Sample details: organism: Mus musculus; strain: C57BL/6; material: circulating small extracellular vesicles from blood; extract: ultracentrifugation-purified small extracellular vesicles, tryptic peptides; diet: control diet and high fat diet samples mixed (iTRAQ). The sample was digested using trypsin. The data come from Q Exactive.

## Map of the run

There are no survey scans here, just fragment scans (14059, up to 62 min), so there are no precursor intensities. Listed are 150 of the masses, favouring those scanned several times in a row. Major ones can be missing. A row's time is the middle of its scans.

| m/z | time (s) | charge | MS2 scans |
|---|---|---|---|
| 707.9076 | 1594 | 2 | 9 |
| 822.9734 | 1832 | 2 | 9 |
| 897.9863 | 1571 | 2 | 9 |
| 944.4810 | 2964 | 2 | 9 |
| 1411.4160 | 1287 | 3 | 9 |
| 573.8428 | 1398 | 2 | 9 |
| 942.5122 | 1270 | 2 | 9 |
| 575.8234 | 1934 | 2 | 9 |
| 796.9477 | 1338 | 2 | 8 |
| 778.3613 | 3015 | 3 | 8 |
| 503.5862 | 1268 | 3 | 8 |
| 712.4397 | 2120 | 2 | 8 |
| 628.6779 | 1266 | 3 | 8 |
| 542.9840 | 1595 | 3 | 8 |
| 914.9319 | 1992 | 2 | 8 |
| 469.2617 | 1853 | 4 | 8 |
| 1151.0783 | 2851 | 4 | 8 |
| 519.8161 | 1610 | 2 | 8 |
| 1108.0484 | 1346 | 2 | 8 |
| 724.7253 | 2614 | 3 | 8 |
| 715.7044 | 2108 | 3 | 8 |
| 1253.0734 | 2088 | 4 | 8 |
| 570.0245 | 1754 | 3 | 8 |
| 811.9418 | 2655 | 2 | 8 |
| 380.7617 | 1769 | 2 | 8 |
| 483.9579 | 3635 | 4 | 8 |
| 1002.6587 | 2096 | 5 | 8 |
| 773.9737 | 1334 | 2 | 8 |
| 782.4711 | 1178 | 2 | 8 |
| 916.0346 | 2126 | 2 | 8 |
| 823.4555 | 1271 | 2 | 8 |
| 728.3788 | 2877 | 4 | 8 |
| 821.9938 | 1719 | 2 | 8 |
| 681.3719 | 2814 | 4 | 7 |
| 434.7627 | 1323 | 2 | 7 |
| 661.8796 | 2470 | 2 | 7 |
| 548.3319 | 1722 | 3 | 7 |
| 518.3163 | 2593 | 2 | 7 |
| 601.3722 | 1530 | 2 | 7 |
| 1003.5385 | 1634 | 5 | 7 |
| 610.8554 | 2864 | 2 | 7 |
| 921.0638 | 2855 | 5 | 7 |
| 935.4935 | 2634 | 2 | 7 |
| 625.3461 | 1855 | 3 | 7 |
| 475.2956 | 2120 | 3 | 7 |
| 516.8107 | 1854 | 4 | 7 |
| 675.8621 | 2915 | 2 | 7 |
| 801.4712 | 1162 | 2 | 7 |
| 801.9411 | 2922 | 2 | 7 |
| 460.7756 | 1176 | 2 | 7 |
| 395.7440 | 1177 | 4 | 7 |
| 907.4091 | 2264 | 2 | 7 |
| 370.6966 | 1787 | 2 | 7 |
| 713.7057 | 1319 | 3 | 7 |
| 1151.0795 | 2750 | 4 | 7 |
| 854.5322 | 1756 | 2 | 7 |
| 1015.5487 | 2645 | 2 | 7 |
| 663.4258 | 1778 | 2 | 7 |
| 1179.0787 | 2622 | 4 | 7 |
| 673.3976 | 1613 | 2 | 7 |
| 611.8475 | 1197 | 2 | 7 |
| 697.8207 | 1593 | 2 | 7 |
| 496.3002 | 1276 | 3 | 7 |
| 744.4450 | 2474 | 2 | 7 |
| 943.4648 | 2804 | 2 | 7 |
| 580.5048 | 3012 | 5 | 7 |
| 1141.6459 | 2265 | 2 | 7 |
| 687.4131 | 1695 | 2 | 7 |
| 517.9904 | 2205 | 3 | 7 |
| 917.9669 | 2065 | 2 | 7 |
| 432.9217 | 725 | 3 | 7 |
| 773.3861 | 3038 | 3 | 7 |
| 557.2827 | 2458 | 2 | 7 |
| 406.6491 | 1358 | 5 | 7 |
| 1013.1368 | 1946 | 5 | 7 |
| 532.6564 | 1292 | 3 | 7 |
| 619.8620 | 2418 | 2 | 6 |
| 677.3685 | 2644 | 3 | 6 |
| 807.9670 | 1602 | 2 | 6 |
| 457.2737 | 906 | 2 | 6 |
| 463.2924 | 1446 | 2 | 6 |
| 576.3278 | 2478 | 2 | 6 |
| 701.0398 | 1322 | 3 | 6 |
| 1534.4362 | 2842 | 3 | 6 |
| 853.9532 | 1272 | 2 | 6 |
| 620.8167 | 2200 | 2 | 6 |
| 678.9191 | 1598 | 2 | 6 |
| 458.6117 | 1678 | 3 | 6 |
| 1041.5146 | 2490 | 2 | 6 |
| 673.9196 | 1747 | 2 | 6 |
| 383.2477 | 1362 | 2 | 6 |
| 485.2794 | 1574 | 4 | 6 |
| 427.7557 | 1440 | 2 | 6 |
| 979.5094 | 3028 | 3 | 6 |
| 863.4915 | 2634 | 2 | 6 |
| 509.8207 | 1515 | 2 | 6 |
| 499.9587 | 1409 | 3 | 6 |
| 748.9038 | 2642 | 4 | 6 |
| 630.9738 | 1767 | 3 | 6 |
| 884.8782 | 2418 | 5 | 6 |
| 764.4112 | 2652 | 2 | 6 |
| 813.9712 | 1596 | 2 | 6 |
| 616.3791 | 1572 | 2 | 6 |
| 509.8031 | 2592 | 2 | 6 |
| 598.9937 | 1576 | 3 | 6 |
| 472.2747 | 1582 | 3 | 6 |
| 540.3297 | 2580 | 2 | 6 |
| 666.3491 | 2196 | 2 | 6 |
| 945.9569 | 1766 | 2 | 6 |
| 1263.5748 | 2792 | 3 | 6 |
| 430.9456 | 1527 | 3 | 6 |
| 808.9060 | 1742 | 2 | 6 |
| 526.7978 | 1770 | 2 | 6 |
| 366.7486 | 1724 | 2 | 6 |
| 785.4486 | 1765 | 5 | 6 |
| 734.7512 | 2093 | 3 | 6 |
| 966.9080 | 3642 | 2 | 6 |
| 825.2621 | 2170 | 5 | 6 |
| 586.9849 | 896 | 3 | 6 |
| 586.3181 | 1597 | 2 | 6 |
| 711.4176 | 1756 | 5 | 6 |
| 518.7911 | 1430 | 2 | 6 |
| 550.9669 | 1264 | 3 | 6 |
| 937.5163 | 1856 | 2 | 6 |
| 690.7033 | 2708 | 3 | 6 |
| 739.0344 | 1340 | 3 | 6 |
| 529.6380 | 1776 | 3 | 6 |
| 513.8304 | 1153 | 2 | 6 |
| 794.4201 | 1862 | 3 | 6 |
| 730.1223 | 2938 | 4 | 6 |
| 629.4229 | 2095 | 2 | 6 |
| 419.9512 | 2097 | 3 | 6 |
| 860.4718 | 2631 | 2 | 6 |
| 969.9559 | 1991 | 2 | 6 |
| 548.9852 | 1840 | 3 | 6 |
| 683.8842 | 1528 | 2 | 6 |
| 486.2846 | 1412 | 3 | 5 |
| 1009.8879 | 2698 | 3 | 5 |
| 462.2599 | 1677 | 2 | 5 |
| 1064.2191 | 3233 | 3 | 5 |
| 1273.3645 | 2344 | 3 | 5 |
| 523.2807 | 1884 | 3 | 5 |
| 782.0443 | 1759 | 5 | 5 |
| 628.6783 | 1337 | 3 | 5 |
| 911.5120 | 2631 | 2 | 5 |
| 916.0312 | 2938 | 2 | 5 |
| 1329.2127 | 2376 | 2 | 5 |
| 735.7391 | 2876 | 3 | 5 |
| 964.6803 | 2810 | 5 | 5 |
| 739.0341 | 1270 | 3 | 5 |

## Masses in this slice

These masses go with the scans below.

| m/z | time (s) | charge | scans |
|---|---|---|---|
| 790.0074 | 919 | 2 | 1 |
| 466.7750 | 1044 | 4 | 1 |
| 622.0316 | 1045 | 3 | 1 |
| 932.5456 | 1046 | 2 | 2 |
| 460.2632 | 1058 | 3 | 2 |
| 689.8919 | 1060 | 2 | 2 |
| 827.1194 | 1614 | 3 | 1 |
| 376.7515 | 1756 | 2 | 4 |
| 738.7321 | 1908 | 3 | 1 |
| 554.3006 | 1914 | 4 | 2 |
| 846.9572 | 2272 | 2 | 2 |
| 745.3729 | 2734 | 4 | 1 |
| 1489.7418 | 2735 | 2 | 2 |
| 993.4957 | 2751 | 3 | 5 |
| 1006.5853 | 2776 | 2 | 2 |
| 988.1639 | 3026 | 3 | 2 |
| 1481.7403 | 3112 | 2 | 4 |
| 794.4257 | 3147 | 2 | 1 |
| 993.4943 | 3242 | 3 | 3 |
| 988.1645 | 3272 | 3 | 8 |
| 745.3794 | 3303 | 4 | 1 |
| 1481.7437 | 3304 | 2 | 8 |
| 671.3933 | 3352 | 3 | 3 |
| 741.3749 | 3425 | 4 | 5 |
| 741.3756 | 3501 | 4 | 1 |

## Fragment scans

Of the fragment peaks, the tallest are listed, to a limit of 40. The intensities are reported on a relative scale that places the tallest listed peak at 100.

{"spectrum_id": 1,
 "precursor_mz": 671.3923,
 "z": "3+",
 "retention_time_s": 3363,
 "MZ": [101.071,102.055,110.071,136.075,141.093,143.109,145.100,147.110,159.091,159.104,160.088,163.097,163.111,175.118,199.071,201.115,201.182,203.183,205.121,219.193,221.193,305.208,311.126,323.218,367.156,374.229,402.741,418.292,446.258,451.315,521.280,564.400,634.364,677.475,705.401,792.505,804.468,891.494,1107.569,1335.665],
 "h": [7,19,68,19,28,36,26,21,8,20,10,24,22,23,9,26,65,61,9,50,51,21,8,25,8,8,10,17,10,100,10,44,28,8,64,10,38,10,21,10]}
ID: (+304.21)-SELAVSSELDLLK(+304.21) 0.99
Ions assigned: 451.32 = y1, 705.40 = b4, 564.40 = y2, 804.47 = b5, 634.36 = b3, 305.21 = intact tag, 1107.57 = b8, 102.06 = imm(E), 521.28 = b2, 891.49 = b6, 1335.67 = b10, 792.51 = y4, 677.48 = y3

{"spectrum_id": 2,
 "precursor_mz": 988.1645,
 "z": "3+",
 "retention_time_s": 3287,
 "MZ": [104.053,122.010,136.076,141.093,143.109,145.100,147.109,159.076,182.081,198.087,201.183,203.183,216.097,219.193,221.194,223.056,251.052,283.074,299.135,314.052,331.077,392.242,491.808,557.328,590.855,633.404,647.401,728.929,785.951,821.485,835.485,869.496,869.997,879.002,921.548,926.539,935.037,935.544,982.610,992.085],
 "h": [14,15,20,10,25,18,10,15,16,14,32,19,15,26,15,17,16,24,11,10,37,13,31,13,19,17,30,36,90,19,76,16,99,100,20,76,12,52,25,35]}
ID: [+304.2054]-STGK[+304.2054]PTLYNVSLIMSDTGGTC[+45.9877]Y 0.90
Ions assigned: 879.00 = b11 2+, 870.00 = b11-H2O 2+, 785.95 = b9 2+, 835.49 = b10 2+, 926.54 = b12-H2O 2+, 935.54 = b12 2+, 331.08 = y2, 728.93 = b8 2+, 992.09 = b13 2+, 491.81 = b4 2+, 647.40 = b7 2+, 982.61 = b4, 136.08 = imm(Y), 590.86 = b6 2+, 223.06 = TC[+45.9877]-CO internal, 182.08 = y1, 251.05 = TC[+45.9877] internal, 159.08 = TG internal, 216.10 = TGG internal, 104.05 = imm(M), 198.09 = TGG-H2O internal, 392.24 = b1

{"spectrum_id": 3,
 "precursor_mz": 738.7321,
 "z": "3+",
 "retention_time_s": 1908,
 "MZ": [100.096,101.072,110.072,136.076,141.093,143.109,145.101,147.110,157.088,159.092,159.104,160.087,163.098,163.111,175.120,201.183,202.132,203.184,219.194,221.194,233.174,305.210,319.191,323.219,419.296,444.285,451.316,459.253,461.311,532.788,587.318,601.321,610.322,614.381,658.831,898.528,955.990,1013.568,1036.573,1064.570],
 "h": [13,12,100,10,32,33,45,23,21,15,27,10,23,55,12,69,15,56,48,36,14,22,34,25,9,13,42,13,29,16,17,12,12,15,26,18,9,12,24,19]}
ID: [+304.2054]-RPPLC[+45.9877]FHN[+0.9840]GVQYK[+304.2054] 0.80
Ions assigned: 110.07 = imm(H), 451.32 = y1, 461.31 = b1, 658.83 = b8 2+, 1036.57 = a6, 305.21 = intact tag, 1064.57 = b6, 898.53 = y5, 532.79 = b6 2+, 614.38 = y2, 459.25 = b5 2+, 601.32 = b7 2+, 101.07 = imm(Q), 136.08 = imm(Y)

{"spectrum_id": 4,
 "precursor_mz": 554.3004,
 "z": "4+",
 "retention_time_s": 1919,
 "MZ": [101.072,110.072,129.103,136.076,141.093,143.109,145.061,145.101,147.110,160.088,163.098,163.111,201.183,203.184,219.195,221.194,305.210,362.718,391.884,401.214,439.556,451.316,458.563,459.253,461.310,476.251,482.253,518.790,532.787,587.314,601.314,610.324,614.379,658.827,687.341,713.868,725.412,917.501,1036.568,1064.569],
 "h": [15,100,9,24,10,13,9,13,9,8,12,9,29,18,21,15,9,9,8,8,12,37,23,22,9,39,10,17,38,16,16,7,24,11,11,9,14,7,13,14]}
ID: [+304.2054]-RPPLC[+45.9877]FHN[+0.9840]GVQYK[+304.2054] 0.85
Ions assigned: 110.07 = imm(H), 532.79 = b6 2+, 451.32 = y1, 136.08 = imm(Y), 614.38 = y2, 458.56 = b9 3+, 459.25 = b5 2+, 601.31 = b7 2+, 101.07 = imm(Q), 1064.57 = b6, 725.41 = y3-NH3, 1036.57 = a6, 439.56 = b8 3+, 658.83 = b8 2+, 687.34 = b9 2+, 305.21 = intact tag, 461.31 = b1, 401.21 = b7 3+, 917.50 = b5

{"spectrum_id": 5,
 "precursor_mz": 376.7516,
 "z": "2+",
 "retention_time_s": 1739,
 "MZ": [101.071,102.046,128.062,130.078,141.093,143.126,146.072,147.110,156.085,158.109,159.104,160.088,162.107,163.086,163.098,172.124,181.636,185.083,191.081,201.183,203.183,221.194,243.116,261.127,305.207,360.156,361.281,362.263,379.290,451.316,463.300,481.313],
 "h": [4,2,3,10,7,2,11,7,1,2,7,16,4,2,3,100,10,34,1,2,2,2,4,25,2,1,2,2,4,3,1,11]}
ID: unidentified

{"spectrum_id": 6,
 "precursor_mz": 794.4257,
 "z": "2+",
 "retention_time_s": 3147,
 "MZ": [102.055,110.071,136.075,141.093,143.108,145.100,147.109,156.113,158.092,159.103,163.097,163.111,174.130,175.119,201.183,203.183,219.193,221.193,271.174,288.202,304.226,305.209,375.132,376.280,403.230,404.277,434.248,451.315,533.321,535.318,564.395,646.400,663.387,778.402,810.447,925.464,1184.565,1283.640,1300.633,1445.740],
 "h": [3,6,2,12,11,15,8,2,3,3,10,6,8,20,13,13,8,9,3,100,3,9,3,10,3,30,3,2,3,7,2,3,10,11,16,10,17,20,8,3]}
ID: (+304.21)-VMQDFFIDLR 0.99
Ions assigned: 288.20 = y2, 404.28 = b1, 1283.64 = b8-NH3, 175.12 = y1, 1184.57 = y9, 810.45 = y6, 778.40 = b4, 663.39 = b3, 376.28 = a1, 925.46 = b5, 305.21 = intact tag, 1300.63 = b8, 535.32 = b2, 158.09 = y1-NH3, 271.17 = y2-NH3, 403.23 = y3, 375.13 = MQD internal

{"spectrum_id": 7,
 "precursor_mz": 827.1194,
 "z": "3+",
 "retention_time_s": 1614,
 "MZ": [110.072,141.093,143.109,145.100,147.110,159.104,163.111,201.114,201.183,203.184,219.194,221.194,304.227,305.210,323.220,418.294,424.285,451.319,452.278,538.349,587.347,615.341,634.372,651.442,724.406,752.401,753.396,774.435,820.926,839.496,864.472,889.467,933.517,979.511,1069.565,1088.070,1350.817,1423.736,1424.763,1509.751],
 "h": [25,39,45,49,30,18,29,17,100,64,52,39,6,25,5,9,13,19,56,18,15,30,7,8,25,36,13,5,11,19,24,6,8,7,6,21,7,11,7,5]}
ID: (+304.21)-FYHPEK(+304.21)DDGMLSK(+304.21) 0.95
Ions assigned: 452.28 = b1, 752.40 = b3, 615.34 = b2, 110.07 = imm(H), 724.41 = a3, 305.21 = intact tag, 864.47 = y10 2+, 839.50 = y5, 451.32 = y1, 538.35 = y2, 587.35 = a2, 424.29 = a1, 820.93 = b8 2+, 651.44 = y3, 1069.57 = y7

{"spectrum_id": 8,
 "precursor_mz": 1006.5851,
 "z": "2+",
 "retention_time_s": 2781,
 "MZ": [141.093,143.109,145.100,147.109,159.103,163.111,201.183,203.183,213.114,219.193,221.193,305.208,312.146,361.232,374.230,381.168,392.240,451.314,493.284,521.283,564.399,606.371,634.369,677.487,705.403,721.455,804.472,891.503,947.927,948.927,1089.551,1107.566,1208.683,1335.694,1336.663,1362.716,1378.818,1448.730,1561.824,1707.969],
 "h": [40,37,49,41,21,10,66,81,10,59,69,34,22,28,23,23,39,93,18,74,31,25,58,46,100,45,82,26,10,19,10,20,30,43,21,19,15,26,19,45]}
The same neutral mass as scan 1, at another charge, but 10 min earlier. Shared peaks include scan 1's b4, b5, b6, b8, b10, y1, y2 and y3.
ID: (+304.21)-SELAVSSELDLLK(+304.21) 0.99
Ions assigned: 705.40 = b4, 451.31 = y1, 804.47 = b5, 521.28 = b2, 634.37 = b3, 677.49 = y3, 1335.69 = b10, 392.24 = b1, 564.40 = y2, 1208.68 = y8, 891.50 = b6, 606.37 = a3, 1107.57 = b8, 493.28 = a2, 1378.82 = y10, 1089.55 = b8-H2O

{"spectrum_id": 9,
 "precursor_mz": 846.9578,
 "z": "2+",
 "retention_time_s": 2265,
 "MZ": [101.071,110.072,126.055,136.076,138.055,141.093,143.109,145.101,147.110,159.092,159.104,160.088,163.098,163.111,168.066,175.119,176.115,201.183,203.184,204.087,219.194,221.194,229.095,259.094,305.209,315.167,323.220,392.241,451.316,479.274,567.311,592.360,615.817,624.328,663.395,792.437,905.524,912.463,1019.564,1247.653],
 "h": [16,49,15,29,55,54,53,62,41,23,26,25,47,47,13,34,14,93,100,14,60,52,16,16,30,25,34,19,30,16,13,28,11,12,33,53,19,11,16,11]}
ID: (+304.21)-SSIAELNNNIQSV 0.99
Ions assigned: 792.44 = b5, 663.40 = b4, 305.21 = intact tag, 592.36 = b3, 315.17 = y3-H2O, 905.52 = b6, 392.24 = b1, 479.27 = b2, 101.07 = imm(Q), 1019.56 = b7, 1247.65 = b9

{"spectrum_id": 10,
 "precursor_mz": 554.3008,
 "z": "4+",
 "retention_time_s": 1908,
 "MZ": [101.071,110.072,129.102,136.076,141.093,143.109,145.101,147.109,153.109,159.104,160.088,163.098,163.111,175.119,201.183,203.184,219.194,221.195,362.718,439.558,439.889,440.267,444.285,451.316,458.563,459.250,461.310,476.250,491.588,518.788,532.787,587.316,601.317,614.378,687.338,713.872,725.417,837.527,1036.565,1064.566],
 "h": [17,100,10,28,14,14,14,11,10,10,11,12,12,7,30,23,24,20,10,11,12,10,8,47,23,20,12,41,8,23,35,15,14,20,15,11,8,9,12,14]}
Same precursor as scan 4 and at about the same time. Shared peaks include that scan's b6, b6 2+, b7 2+, b8 3+, b9 2+, b9 3+, y1 and y2.
ID: [+304.2054]-RPPLC[+45.9877]FHN[+0.9840]GVQYK[+304.2054] 0.85
Ions assigned: 110.07 = imm(H), 451.32 = y1, 532.79 = b6 2+, 136.08 = imm(Y), 458.56 = b9 3+, 614.38 = y2, 459.25 = b5 2+, 101.07 = imm(Q), 687.34 = b9 2+, 601.32 = b7 2+, 1064.57 = b6, 439.89 = b8 3+ isotope, 461.31 = b1, 1036.57 = a6, 439.56 = b8 3+, 725.42 = y3-NH3, 491.59 = b10 3+

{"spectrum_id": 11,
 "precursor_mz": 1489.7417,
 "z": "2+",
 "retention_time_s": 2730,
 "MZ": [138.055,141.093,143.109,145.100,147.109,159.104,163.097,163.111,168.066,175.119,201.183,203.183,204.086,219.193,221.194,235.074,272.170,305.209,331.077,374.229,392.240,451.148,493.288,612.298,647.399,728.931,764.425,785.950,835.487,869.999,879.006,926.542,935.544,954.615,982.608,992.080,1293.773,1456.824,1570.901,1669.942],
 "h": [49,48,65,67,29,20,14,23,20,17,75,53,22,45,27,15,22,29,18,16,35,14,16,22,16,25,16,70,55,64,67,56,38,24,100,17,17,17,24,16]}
Compared with scan 2, this peptide measures about 16.00 Da heavier. The peaks in common include that scan's b1, b4, b11 2+, b12 2+, b13 2+ and y2.
ID: [+304.2054]-STGK[+304.2054]PTLYNVSLIM[+15.9949]SDTGGTC[+45.9877]Y 0.90
Ions assigned: 982.61 = b4, 879.01 = b11 2+, 870.00 = b11-H2O 2+, 926.54 = b12-H2O 2+, 935.54 = b12 2+, 392.24 = b1, 305.21 = intact tag, 1570.90 = b9, 954.62 = a4, 331.08 = y2, 1293.77 = b7, 1456.82 = b8, 992.08 = b13 2+, 1669.94 = b10, 493.29 = b2, 451.15 = M[+15.9949]SDT internal

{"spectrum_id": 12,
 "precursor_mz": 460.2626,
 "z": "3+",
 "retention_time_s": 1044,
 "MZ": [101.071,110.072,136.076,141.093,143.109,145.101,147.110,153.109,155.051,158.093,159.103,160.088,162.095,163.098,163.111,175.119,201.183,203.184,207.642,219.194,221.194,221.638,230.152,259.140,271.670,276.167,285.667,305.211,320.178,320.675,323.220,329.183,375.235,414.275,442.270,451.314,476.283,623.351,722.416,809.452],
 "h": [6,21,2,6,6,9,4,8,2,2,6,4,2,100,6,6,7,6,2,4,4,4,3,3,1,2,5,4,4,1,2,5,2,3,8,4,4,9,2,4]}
ID: (+304.21)-HQSVFTVTR 0.99
Ions assigned: 110.07 = imm(H), 623.35 = y5, 442.27 = b1, 101.07 = imm(Q), 175.12 = y1, 329.18 = b3 2+, 285.67 = b2 2+, 221.64 = b1 2+, 476.28 = y4, 305.21 = intact tag, 320.18 = b3-H2O 2+, 809.45 = y7, 259.14 = y2-NH3, 414.28 = a1, 722.42 = y6, 158.09 = y1-NH3, 375.24 = y3, 276.17 = y2, 320.68 = b3-NH3 2+

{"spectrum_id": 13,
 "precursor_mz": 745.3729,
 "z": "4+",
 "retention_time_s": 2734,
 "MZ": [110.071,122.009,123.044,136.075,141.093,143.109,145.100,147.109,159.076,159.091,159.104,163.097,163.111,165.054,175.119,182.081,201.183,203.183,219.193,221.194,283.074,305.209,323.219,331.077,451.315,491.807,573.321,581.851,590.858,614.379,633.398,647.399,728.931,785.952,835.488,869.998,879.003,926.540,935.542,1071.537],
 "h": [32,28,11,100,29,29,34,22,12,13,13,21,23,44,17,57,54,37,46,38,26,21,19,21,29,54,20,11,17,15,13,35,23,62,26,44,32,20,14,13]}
The same neutral mass as scan 11, at another charge and at about the same time. Shared peaks include scan 11's b11 2+, b12 2+ and y2.
ID: [+304.2054]-STGK[+304.2054]PTLYNVSLIM[+15.9949]SDTGGTC[+45.9877]Y 0.90
Ions assigned: 136.08 = imm(Y), 785.95 = b9 2+, 182.08 = y1, 491.81 = b4 2+, 870.00 = b11-H2O 2+, 647.40 = b7 2+, 879.00 = b11 2+, 835.49 = b10 2+, 728.93 = b8 2+, 305.21 = intact tag, 331.08 = y2, 926.54 = b12-H2O 2+, 590.86 = b6 2+, 935.54 = b12 2+, 159.08 = TG internal, 581.85 = b6-H2O 2+

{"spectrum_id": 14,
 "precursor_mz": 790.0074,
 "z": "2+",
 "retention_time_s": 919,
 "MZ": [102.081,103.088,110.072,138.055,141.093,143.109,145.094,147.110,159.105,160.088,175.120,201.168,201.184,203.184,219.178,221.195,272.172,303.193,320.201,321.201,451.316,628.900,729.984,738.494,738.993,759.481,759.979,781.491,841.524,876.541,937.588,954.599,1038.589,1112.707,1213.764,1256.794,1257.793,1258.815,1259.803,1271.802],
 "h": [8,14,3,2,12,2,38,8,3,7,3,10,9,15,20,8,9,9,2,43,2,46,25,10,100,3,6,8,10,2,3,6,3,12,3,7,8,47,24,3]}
ID: not identified

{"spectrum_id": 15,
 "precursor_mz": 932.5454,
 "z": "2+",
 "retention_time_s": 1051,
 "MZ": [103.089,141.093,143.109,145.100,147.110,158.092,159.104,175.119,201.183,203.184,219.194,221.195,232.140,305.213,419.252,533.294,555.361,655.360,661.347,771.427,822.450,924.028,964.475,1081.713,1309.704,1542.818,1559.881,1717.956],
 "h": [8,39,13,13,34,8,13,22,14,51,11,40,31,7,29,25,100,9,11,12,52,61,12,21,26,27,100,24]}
ID: (+304.21)-NNQK(+304.21)SEPLIGR 0.99
Ions assigned: 555.36 = y5, 924.03 = prec-NH3 2+, 232.14 = y2, 419.25 = b1, 1309.70 = b6, 533.29 = b2, 175.12 = y1, 771.43 = y7, 661.35 = b3, 655.36 = b6 2+, 158.09 = y1-NH3, 305.21 = intact tag

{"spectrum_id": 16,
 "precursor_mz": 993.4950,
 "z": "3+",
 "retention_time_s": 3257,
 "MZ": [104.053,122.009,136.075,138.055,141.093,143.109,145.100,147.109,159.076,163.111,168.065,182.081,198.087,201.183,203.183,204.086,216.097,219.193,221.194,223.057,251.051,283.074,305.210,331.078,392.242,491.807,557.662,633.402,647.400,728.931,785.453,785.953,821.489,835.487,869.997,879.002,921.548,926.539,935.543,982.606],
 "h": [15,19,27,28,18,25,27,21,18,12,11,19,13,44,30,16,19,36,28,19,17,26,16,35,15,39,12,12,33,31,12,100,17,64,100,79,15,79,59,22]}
The same neutral mass as scan 13, at another charge, but 9 min later. Recurring here: that scan's b7 2+, b8 2+, b9 2+, b10 2+, b11 2+, b12 2+, y1 and y2.
ID: [+304.2054]-STGK[+304.2054]PTLYNVSLIM[+15.9949]SDTGGTC[+45.9877]Y 0.90
Ions assigned: 785.95 = b9 2+, 870.00 = b11-H2O 2+, 926.54 = b12-H2O 2+, 879.00 = b11 2+, 835.49 = b10 2+, 935.54 = b12 2+, 491.81 = b4 2+, 331.08 = y2, 647.40 = b7 2+, 728.93 = b8 2+, 136.08 = imm(Y), 982.61 = b4, 182.08 = y1, 216.10 = TGG internal, 223.06 = TC[+45.9877]-CO internal, 159.08 = TG internal, 251.05 = TC[+45.9877] internal, 305.21 = intact tag, 392.24 = b1, 104.05 = imm(M), 198.09 = TGG-H2O internal

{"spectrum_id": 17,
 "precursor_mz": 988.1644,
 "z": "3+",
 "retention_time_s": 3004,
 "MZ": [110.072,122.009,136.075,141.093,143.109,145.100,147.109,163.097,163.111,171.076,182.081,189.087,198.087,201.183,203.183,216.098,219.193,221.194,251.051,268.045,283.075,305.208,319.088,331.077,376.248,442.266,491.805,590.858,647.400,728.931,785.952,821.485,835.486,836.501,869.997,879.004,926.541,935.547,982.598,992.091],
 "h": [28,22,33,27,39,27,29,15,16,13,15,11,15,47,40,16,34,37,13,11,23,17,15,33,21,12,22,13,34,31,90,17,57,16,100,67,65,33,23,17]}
The same precursor as scan 2, but 5 min earlier. Recurring here: scan 2's b8 2+, b9 2+, b10 2+, b11 2+, b12 2+, b13 2+, y1 and y2.
ID: [+304.2054]-STGK[+304.2054]PTLYNVSLIMSDTGGTC[+45.9877]Y 0.90
Ions assigned: 870.00 = b11-H2O 2+, 785.95 = b9 2+, 879.00 = b11 2+, 926.54 = b12-H2O 2+, 835.49 = b10 2+, 647.40 = b7 2+, 935.55 = b12 2+, 331.08 = y2, 136.08 = imm(Y), 728.93 = b8 2+, 491.81 = b4 2+, 992.09 = b13 2+, 216.10 = TGG internal, 182.08 = y1, 198.09 = TGG-H2O internal, 251.05 = TC[+45.9877] internal, 590.86 = b6 2+

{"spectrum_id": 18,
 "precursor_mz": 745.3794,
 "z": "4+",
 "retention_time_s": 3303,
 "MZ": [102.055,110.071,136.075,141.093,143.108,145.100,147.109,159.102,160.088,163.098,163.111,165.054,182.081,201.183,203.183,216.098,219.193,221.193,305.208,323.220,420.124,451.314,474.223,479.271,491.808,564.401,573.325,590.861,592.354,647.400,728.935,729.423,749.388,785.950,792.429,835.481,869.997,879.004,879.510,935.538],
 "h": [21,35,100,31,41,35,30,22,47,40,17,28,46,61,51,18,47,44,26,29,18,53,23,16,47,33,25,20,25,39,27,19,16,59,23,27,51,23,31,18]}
Same neutral mass as scan 16, at another charge. The peaks in common include that scan's b4 2+, b7 2+, b8 2+, b9 2+, b10 2+, b11 2+, b12 2+ and y1.
ID: [+304.2054]-STGK[+304.2054]PTLYNVSLIM[+15.9949]SDTGGTC[+45.9877]Y 0.90
Ions assigned: 136.08 = imm(Y), 785.95 = b9 2+, 870.00 = b11-H2O 2+, 491.81 = b4 2+, 182.08 = y1, 647.40 = b7 2+, 879.51 = b11 2+ isotope, 835.48 = b10 2+, 728.94 = b8 2+, 879.00 = b11 2+, 590.86 = b6 2+, 935.54 = b12 2+, 216.10 = TGG internal

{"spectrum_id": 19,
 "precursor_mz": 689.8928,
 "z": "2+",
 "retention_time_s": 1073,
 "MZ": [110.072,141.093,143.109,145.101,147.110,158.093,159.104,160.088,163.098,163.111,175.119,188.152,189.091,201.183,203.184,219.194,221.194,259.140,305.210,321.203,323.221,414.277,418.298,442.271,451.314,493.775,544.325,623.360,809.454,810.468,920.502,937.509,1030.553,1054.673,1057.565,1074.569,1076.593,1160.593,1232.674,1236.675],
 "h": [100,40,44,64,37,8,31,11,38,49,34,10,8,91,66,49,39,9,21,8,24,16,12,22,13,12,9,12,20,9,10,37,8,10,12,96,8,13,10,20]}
The same neutral mass as scan 12, at another charge and at about the same time. The peaks in common include scan 12's b1, y1 and y7.
ID: (+304.21)-HQSVFTVTR 0.99
Ions assigned: 110.07 = imm(H), 937.51 = y8, 175.12 = y1, 442.27 = b1, 305.21 = intact tag, 809.45 = y7, 414.28 = a1, 493.78 = b6-H2O 2+, 259.14 = y2-NH3, 158.09 = y1-NH3

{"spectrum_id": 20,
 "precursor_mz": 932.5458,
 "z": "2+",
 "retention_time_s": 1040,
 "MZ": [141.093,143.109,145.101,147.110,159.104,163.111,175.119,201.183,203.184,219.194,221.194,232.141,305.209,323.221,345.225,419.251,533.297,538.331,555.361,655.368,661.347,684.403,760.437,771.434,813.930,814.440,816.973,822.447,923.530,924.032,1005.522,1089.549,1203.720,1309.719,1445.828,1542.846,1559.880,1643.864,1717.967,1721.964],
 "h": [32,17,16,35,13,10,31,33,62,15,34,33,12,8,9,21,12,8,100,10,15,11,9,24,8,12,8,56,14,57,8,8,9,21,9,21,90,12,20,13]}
The same precursor as scan 15 and at about the same time. Shared peaks include scan 15's b2, b3, b6, b6 2+, y1, y2, y5 and y7.
ID: (+304.21)-NNQK(+304.21)SEPLIGR 0.99
Ions assigned: 555.36 = y5, 924.03 = prec-NH3 2+, 232.14 = y2, 175.12 = y1, 771.43 = y7, 419.25 = b1, 1309.72 = b6, 661.35 = b3, 923.53 = prec-H2O 2+, 305.21 = intact tag, 533.30 = b2, 684.40 = y6, 655.37 = b6 2+, 760.44 = b8 2+, 1203.72 = y8, 345.23 = y3, 1445.83 = y10, 816.97 = b9 2+, 538.33 = y5-NH3

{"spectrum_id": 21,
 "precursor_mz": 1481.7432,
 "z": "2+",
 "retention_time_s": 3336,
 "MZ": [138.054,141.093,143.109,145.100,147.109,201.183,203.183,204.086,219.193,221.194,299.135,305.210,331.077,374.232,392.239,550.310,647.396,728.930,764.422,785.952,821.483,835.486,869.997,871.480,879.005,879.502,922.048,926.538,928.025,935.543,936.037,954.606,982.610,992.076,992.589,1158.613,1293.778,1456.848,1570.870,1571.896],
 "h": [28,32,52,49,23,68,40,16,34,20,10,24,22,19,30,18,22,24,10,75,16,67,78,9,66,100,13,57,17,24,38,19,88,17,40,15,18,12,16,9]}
Same neutral mass as scan 2, in a different charge state. Recurring here: that scan's b1, b4, b11 2+, b12 2+, b13 2+ and y2.
ID: [+304.2054]-STGK[+304.2054]PTLYNVSLIMSDTGGTC[+45.9877]Y 0.90
Ions assigned: 879.50 = b11 2+ isotope, 982.61 = b4, 870.00 = b11-H2O 2+, 879.01 = b11 2+, 926.54 = b12-H2O 2+, 936.04 = b12 2+ isotope, 392.24 = b1, 305.21 = intact tag, 935.54 = b12 2+, 331.08 = y2, 1293.78 = b7, 550.31 = b3, 992.08 = b13 2+, 1570.87 = b9, 1158.61 = b16 2+, 1456.85 = b8

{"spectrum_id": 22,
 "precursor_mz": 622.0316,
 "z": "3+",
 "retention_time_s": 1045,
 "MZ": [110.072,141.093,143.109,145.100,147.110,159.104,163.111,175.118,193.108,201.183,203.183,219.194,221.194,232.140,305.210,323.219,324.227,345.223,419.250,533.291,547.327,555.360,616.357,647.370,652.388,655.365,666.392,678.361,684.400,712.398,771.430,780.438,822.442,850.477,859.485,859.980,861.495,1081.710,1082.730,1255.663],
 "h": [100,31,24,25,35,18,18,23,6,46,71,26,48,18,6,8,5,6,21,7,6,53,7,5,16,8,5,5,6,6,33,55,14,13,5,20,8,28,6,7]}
Same neutral mass as scan 15, in a different charge state and at about the same time. Recurring here: that scan's b1, b2, b6 2+, y1, y2, y5 and y7.
ID: (+304.21)-NNQK(+304.21)SEPLIGR 0.99
Ions assigned: 555.36 = y5, 771.43 = y7, 175.12 = y1, 419.25 = b1, 232.14 = y2, 655.37 = b6 2+, 616.36 = prec-NH3 3+, 533.29 = b2, 684.40 = y6, 345.22 = y3, 305.21 = intact tag, 547.33 = b4 2+, 666.39 = y9 2+, 324.23 = PLI internal

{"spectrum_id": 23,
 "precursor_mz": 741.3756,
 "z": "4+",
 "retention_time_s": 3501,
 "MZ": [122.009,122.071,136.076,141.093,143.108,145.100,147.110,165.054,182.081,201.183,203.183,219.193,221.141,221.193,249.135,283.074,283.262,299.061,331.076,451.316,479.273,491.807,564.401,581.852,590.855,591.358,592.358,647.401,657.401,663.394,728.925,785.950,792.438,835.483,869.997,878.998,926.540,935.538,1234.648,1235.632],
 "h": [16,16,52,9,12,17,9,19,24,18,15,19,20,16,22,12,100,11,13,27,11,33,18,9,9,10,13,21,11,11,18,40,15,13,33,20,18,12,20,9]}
Same neutral mass as scan 21, in a different charge state, but 3 min later. Recurring here: scan 21's b11 2+, b12 2+ and y2.
ID: [+304.2054]-STGK[+304.2054]PTLYNVSLIMSDTGGTC[+45.9877]Y 0.90
Ions assigned: 136.08 = imm(Y), 785.95 = b9 2+, 870.00 = b11-H2O 2+, 491.81 = b4 2+, 182.08 = y1, 647.40 = b7 2+, 879.00 = b11 2+, 728.93 = b8 2+, 926.54 = b12-H2O 2+, 835.48 = b10 2+, 331.08 = y2, 935.54 = b12 2+, 591.36 = b6 2+ isotope, 590.86 = b6 2+, 581.85 = b6-H2O 2+

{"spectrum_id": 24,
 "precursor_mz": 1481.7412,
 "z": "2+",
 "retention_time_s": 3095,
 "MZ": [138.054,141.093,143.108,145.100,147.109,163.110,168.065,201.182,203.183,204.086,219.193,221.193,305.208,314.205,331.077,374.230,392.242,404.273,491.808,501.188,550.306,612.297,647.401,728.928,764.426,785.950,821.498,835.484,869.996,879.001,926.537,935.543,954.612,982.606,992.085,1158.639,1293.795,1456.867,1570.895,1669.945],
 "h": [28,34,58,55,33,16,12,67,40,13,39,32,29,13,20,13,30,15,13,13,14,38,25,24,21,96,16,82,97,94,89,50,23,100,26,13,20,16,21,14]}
Same neutral mass as scan 17, at another charge, but 2 min later. Shared peaks include that scan's b11 2+, b12 2+, b13 2+ and y2.
ID: [+304.2054]-STGK[+304.2054]PTLYNVSLIMSDTGGTC[+45.9877]Y 0.90
Ions assigned: 982.61 = b4, 870.00 = b11-H2O 2+, 879.00 = b11 2+, 926.54 = b12-H2O 2+, 935.54 = b12 2+, 392.24 = b1, 305.21 = intact tag, 992.09 = b13 2+, 954.61 = a4, 1570.90 = b9, 1293.80 = b7, 331.08 = y2, 1456.87 = b8, 550.31 = b3, 1669.95 = b10, 314.21 = SLI internal, 1158.64 = b16 2+

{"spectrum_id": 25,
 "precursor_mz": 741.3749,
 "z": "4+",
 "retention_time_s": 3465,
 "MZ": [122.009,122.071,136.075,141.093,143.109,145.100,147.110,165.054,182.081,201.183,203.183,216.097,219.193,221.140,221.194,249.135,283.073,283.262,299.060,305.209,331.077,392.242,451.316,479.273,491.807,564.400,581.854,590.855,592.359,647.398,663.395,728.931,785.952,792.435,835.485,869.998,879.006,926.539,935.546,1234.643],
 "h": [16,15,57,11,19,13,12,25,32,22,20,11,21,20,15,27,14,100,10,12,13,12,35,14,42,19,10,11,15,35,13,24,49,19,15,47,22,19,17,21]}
The same neutral mass as scan 17, in a different charge state, but 8 min later. The peaks in common include that scan's b7 2+, b8 2+, b9 2+, b10 2+, b11 2+, b12 2+, y1 and y2.
ID: [+304.2054]-STGK[+304.2054]PTLYNVSLIMSDTGGTC[+45.9877]Y 0.90
Ions assigned: 136.08 = imm(Y), 785.95 = b9 2+, 870.00 = b11-H2O 2+, 491.81 = b4 2+, 647.40 = b7 2+, 182.08 = y1, 728.93 = b8 2+, 879.01 = b11 2+, 926.54 = b12-H2O 2+, 935.55 = b12 2+, 835.49 = b10 2+, 331.08 = y2, 392.24 = b1, 305.21 = intact tag, 590.86 = b6 2+, 216.10 = TGG internal, 581.85 = b6-H2O 2+

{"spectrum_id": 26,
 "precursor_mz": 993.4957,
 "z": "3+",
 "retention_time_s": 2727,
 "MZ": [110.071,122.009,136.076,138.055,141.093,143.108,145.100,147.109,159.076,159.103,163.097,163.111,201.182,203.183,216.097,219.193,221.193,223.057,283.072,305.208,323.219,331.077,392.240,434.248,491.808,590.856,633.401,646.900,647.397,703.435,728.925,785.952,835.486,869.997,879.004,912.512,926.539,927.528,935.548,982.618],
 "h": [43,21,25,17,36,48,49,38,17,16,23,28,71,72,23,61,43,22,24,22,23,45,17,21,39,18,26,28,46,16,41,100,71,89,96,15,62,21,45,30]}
Same precursor as scan 16, but 9 min earlier. The peaks in common include scan 16's b4 2+, b7 2+, b8 2+, b9 2+, b10 2+, b11 2+, b12 2+ and y2.
ID: [+304.2054]-STGK[+304.2054]PTLYNVSLIM[+15.9949]SDTGGTC[+45.9877]Y 0.90
Ions assigned: 785.95 = b9 2+, 879.00 = b11 2+, 870.00 = b11-H2O 2+, 835.49 = b10 2+, 926.54 = b12-H2O 2+, 647.40 = b7 2+, 331.08 = y2, 935.55 = b12 2+, 728.93 = b8 2+, 491.81 = b4 2+, 982.62 = b4, 136.08 = imm(Y), 216.10 = TGG internal, 590.86 = b6 2+, 392.24 = b1, 159.08 = TG internal

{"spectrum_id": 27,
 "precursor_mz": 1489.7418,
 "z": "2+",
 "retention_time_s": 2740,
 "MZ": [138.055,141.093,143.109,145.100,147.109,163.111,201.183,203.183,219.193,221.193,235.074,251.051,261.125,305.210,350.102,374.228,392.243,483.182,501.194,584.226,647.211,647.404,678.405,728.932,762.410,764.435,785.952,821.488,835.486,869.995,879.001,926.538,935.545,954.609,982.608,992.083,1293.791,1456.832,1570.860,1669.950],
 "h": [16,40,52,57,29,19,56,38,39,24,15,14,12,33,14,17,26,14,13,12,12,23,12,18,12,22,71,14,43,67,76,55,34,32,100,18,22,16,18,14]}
The same precursor as scan 11 and at about the same time. Recurring here: that scan's b1, b4, b7, b10, b11 2+, b12 2+ and b13 2+.
ID: [+304.2054]-STGK[+304.2054]PTLYNVSLIM[+15.9949]SDTGGTC[+45.9877]Y 0.90
Ions assigned: 982.61 = b4, 879.00 = b11 2+, 870.00 = b11-H2O 2+, 926.54 = b12-H2O 2+, 935.55 = b12 2+, 305.21 = intact tag, 954.61 = a4, 392.24 = b1, 1293.79 = b7, 992.08 = b13 2+, 350.10 = M[+15.9949]SD internal, 1669.95 = b10, 647.21 = y6

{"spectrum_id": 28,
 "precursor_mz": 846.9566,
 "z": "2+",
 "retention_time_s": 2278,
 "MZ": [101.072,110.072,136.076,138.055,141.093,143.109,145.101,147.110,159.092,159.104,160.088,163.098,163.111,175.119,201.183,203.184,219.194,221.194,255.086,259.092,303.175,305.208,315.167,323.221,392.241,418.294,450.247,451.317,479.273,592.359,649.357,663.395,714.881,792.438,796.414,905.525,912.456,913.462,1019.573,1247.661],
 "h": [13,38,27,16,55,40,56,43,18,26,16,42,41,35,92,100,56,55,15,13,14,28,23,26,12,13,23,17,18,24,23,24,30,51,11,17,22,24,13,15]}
Same precursor as scan 9 and at about the same time. Recurring here: scan 9's b1, b2, b3, b4, b5, b6, b7 and b9.
ID: (+304.21)-SSIAELNNNIQSV 0.99
Ions assigned: 792.44 = b5, 592.36 = b3, 663.40 = b4, 315.17 = y3-H2O, 479.27 = b2, 905.53 = b6, 1247.66 = b9, 101.07 = imm(Q), 1019.57 = b7, 392.24 = b1

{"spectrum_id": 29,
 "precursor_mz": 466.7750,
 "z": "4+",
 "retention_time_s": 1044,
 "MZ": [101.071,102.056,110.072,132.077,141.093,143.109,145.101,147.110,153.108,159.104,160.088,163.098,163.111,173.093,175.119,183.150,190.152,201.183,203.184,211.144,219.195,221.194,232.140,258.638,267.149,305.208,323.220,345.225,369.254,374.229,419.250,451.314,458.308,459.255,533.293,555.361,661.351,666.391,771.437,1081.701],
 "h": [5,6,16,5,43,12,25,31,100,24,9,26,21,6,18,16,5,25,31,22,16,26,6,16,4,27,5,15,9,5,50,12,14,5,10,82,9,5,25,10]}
Same neutral mass as scan 22, in a different charge state and at about the same time. The peaks in common include that scan's b1, b2, y1, y2, y3, y5, y7 and y9 2+.
ID: (+304.21)-NNQK(+304.21)SEPLIGR 0.99
Ions assigned: 555.36 = y5, 419.25 = b1, 771.44 = y7, 175.12 = y1, 345.23 = y3, 458.31 = y4, 533.29 = b2, 661.35 = b3, 232.14 = y2, 102.06 = imm(E), 101.07 = imm(Q), 666.39 = y9 2+

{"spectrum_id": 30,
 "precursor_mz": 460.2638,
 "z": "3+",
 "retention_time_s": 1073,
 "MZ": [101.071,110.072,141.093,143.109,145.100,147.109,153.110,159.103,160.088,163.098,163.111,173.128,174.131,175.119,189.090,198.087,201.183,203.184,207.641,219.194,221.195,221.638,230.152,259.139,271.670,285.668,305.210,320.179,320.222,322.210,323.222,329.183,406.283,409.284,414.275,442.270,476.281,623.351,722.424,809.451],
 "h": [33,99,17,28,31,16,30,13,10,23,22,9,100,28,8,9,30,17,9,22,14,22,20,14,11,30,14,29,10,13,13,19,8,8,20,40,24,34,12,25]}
Same neutral mass as scan 19, in a different charge state and at about the same time. Recurring here: that scan's b1, y1 and y7.
ID: (+304.21)-HQSVFTVTR 0.99
Ions assigned: 110.07 = imm(H), 442.27 = b1, 623.35 = y5, 101.07 = imm(Q), 285.67 = b2 2+, 320.18 = b3-H2O 2+, 175.12 = y1, 809.45 = y7, 476.28 = y4, 221.64 = b1 2+, 414.28 = a1, 329.18 = b3 2+, 259.14 = y2-NH3, 305.21 = intact tag, 722.42 = y6

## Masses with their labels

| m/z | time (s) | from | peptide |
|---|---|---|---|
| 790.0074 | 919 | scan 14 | no label |
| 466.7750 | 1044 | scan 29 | (+304.21)-NNQK(+304.21)SEPLIGR |
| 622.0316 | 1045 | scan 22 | (+304.21)-NNQK(+304.21)SEPLIGR |
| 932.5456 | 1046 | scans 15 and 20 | (+304.21)-NNQK(+304.21)SEPLIGR |
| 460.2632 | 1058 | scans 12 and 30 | (+304.21)-HQSVFTVTR |
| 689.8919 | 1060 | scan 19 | (+304.21)-HQSVFTVTR |
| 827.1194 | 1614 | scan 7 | (+304.21)-FYHPEK(+304.21)DDGMLSK(+304.21) |
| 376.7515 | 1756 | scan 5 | no label |
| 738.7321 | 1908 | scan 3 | [+304.2054]-RPPLC[+45.9877]FHN[+0.9840]GVQYK[+304.2054] (uncertain) |
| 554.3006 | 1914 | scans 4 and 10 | [+304.2054]-RPPLC[+45.9877]FHN[+0.9840]GVQYK[+304.2054] |
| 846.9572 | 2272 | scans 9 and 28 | (+304.21)-SSIAELNNNIQSV |
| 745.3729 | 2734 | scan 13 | [+304.2054]-STGK[+304.2054]PTLYNVSLIM[+15.9949]SDTGGTC[+45.9877]Y |
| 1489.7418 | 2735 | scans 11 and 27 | [+304.2054]-STGK[+304.2054]PTLYNVSLIM[+15.9949]SDTGGTC[+45.9877]Y |
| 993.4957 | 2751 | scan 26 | [+304.2054]-STGK[+304.2054]PTLYNVSLIM[+15.9949]SDTGGTC[+45.9877]Y |
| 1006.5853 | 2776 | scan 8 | (+304.21)-SELAVSSELDLLK(+304.21) |
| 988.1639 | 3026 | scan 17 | [+304.2054]-STGK[+304.2054]PTLYNVSLIMSDTGGTC[+45.9877]Y |
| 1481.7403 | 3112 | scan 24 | [+304.2054]-STGK[+304.2054]PTLYNVSLIMSDTGGTC[+45.9877]Y |
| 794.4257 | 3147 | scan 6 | (+304.21)-VMQDFFIDLR |
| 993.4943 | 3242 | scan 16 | [+304.2054]-STGK[+304.2054]PTLYNVSLIM[+15.9949]SDTGGTC[+45.9877]Y |
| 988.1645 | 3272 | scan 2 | [+304.2054]-STGK[+304.2054]PTLYNVSLIMSDTGGTC[+45.9877]Y |
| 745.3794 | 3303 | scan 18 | [+304.2054]-STGK[+304.2054]PTLYNVSLIM[+15.9949]SDTGGTC[+45.9877]Y |
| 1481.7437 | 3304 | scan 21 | [+304.2054]-STGK[+304.2054]PTLYNVSLIMSDTGGTC[+45.9877]Y |
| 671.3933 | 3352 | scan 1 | (+304.21)-SELAVSSELDLLK(+304.21) |
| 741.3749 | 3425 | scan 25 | [+304.2054]-STGK[+304.2054]PTLYNVSLIMSDTGGTC[+45.9877]Y |
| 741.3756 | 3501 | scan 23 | [+304.2054]-STGK[+304.2054]PTLYNVSLIMSDTGGTC[+45.9877]Y |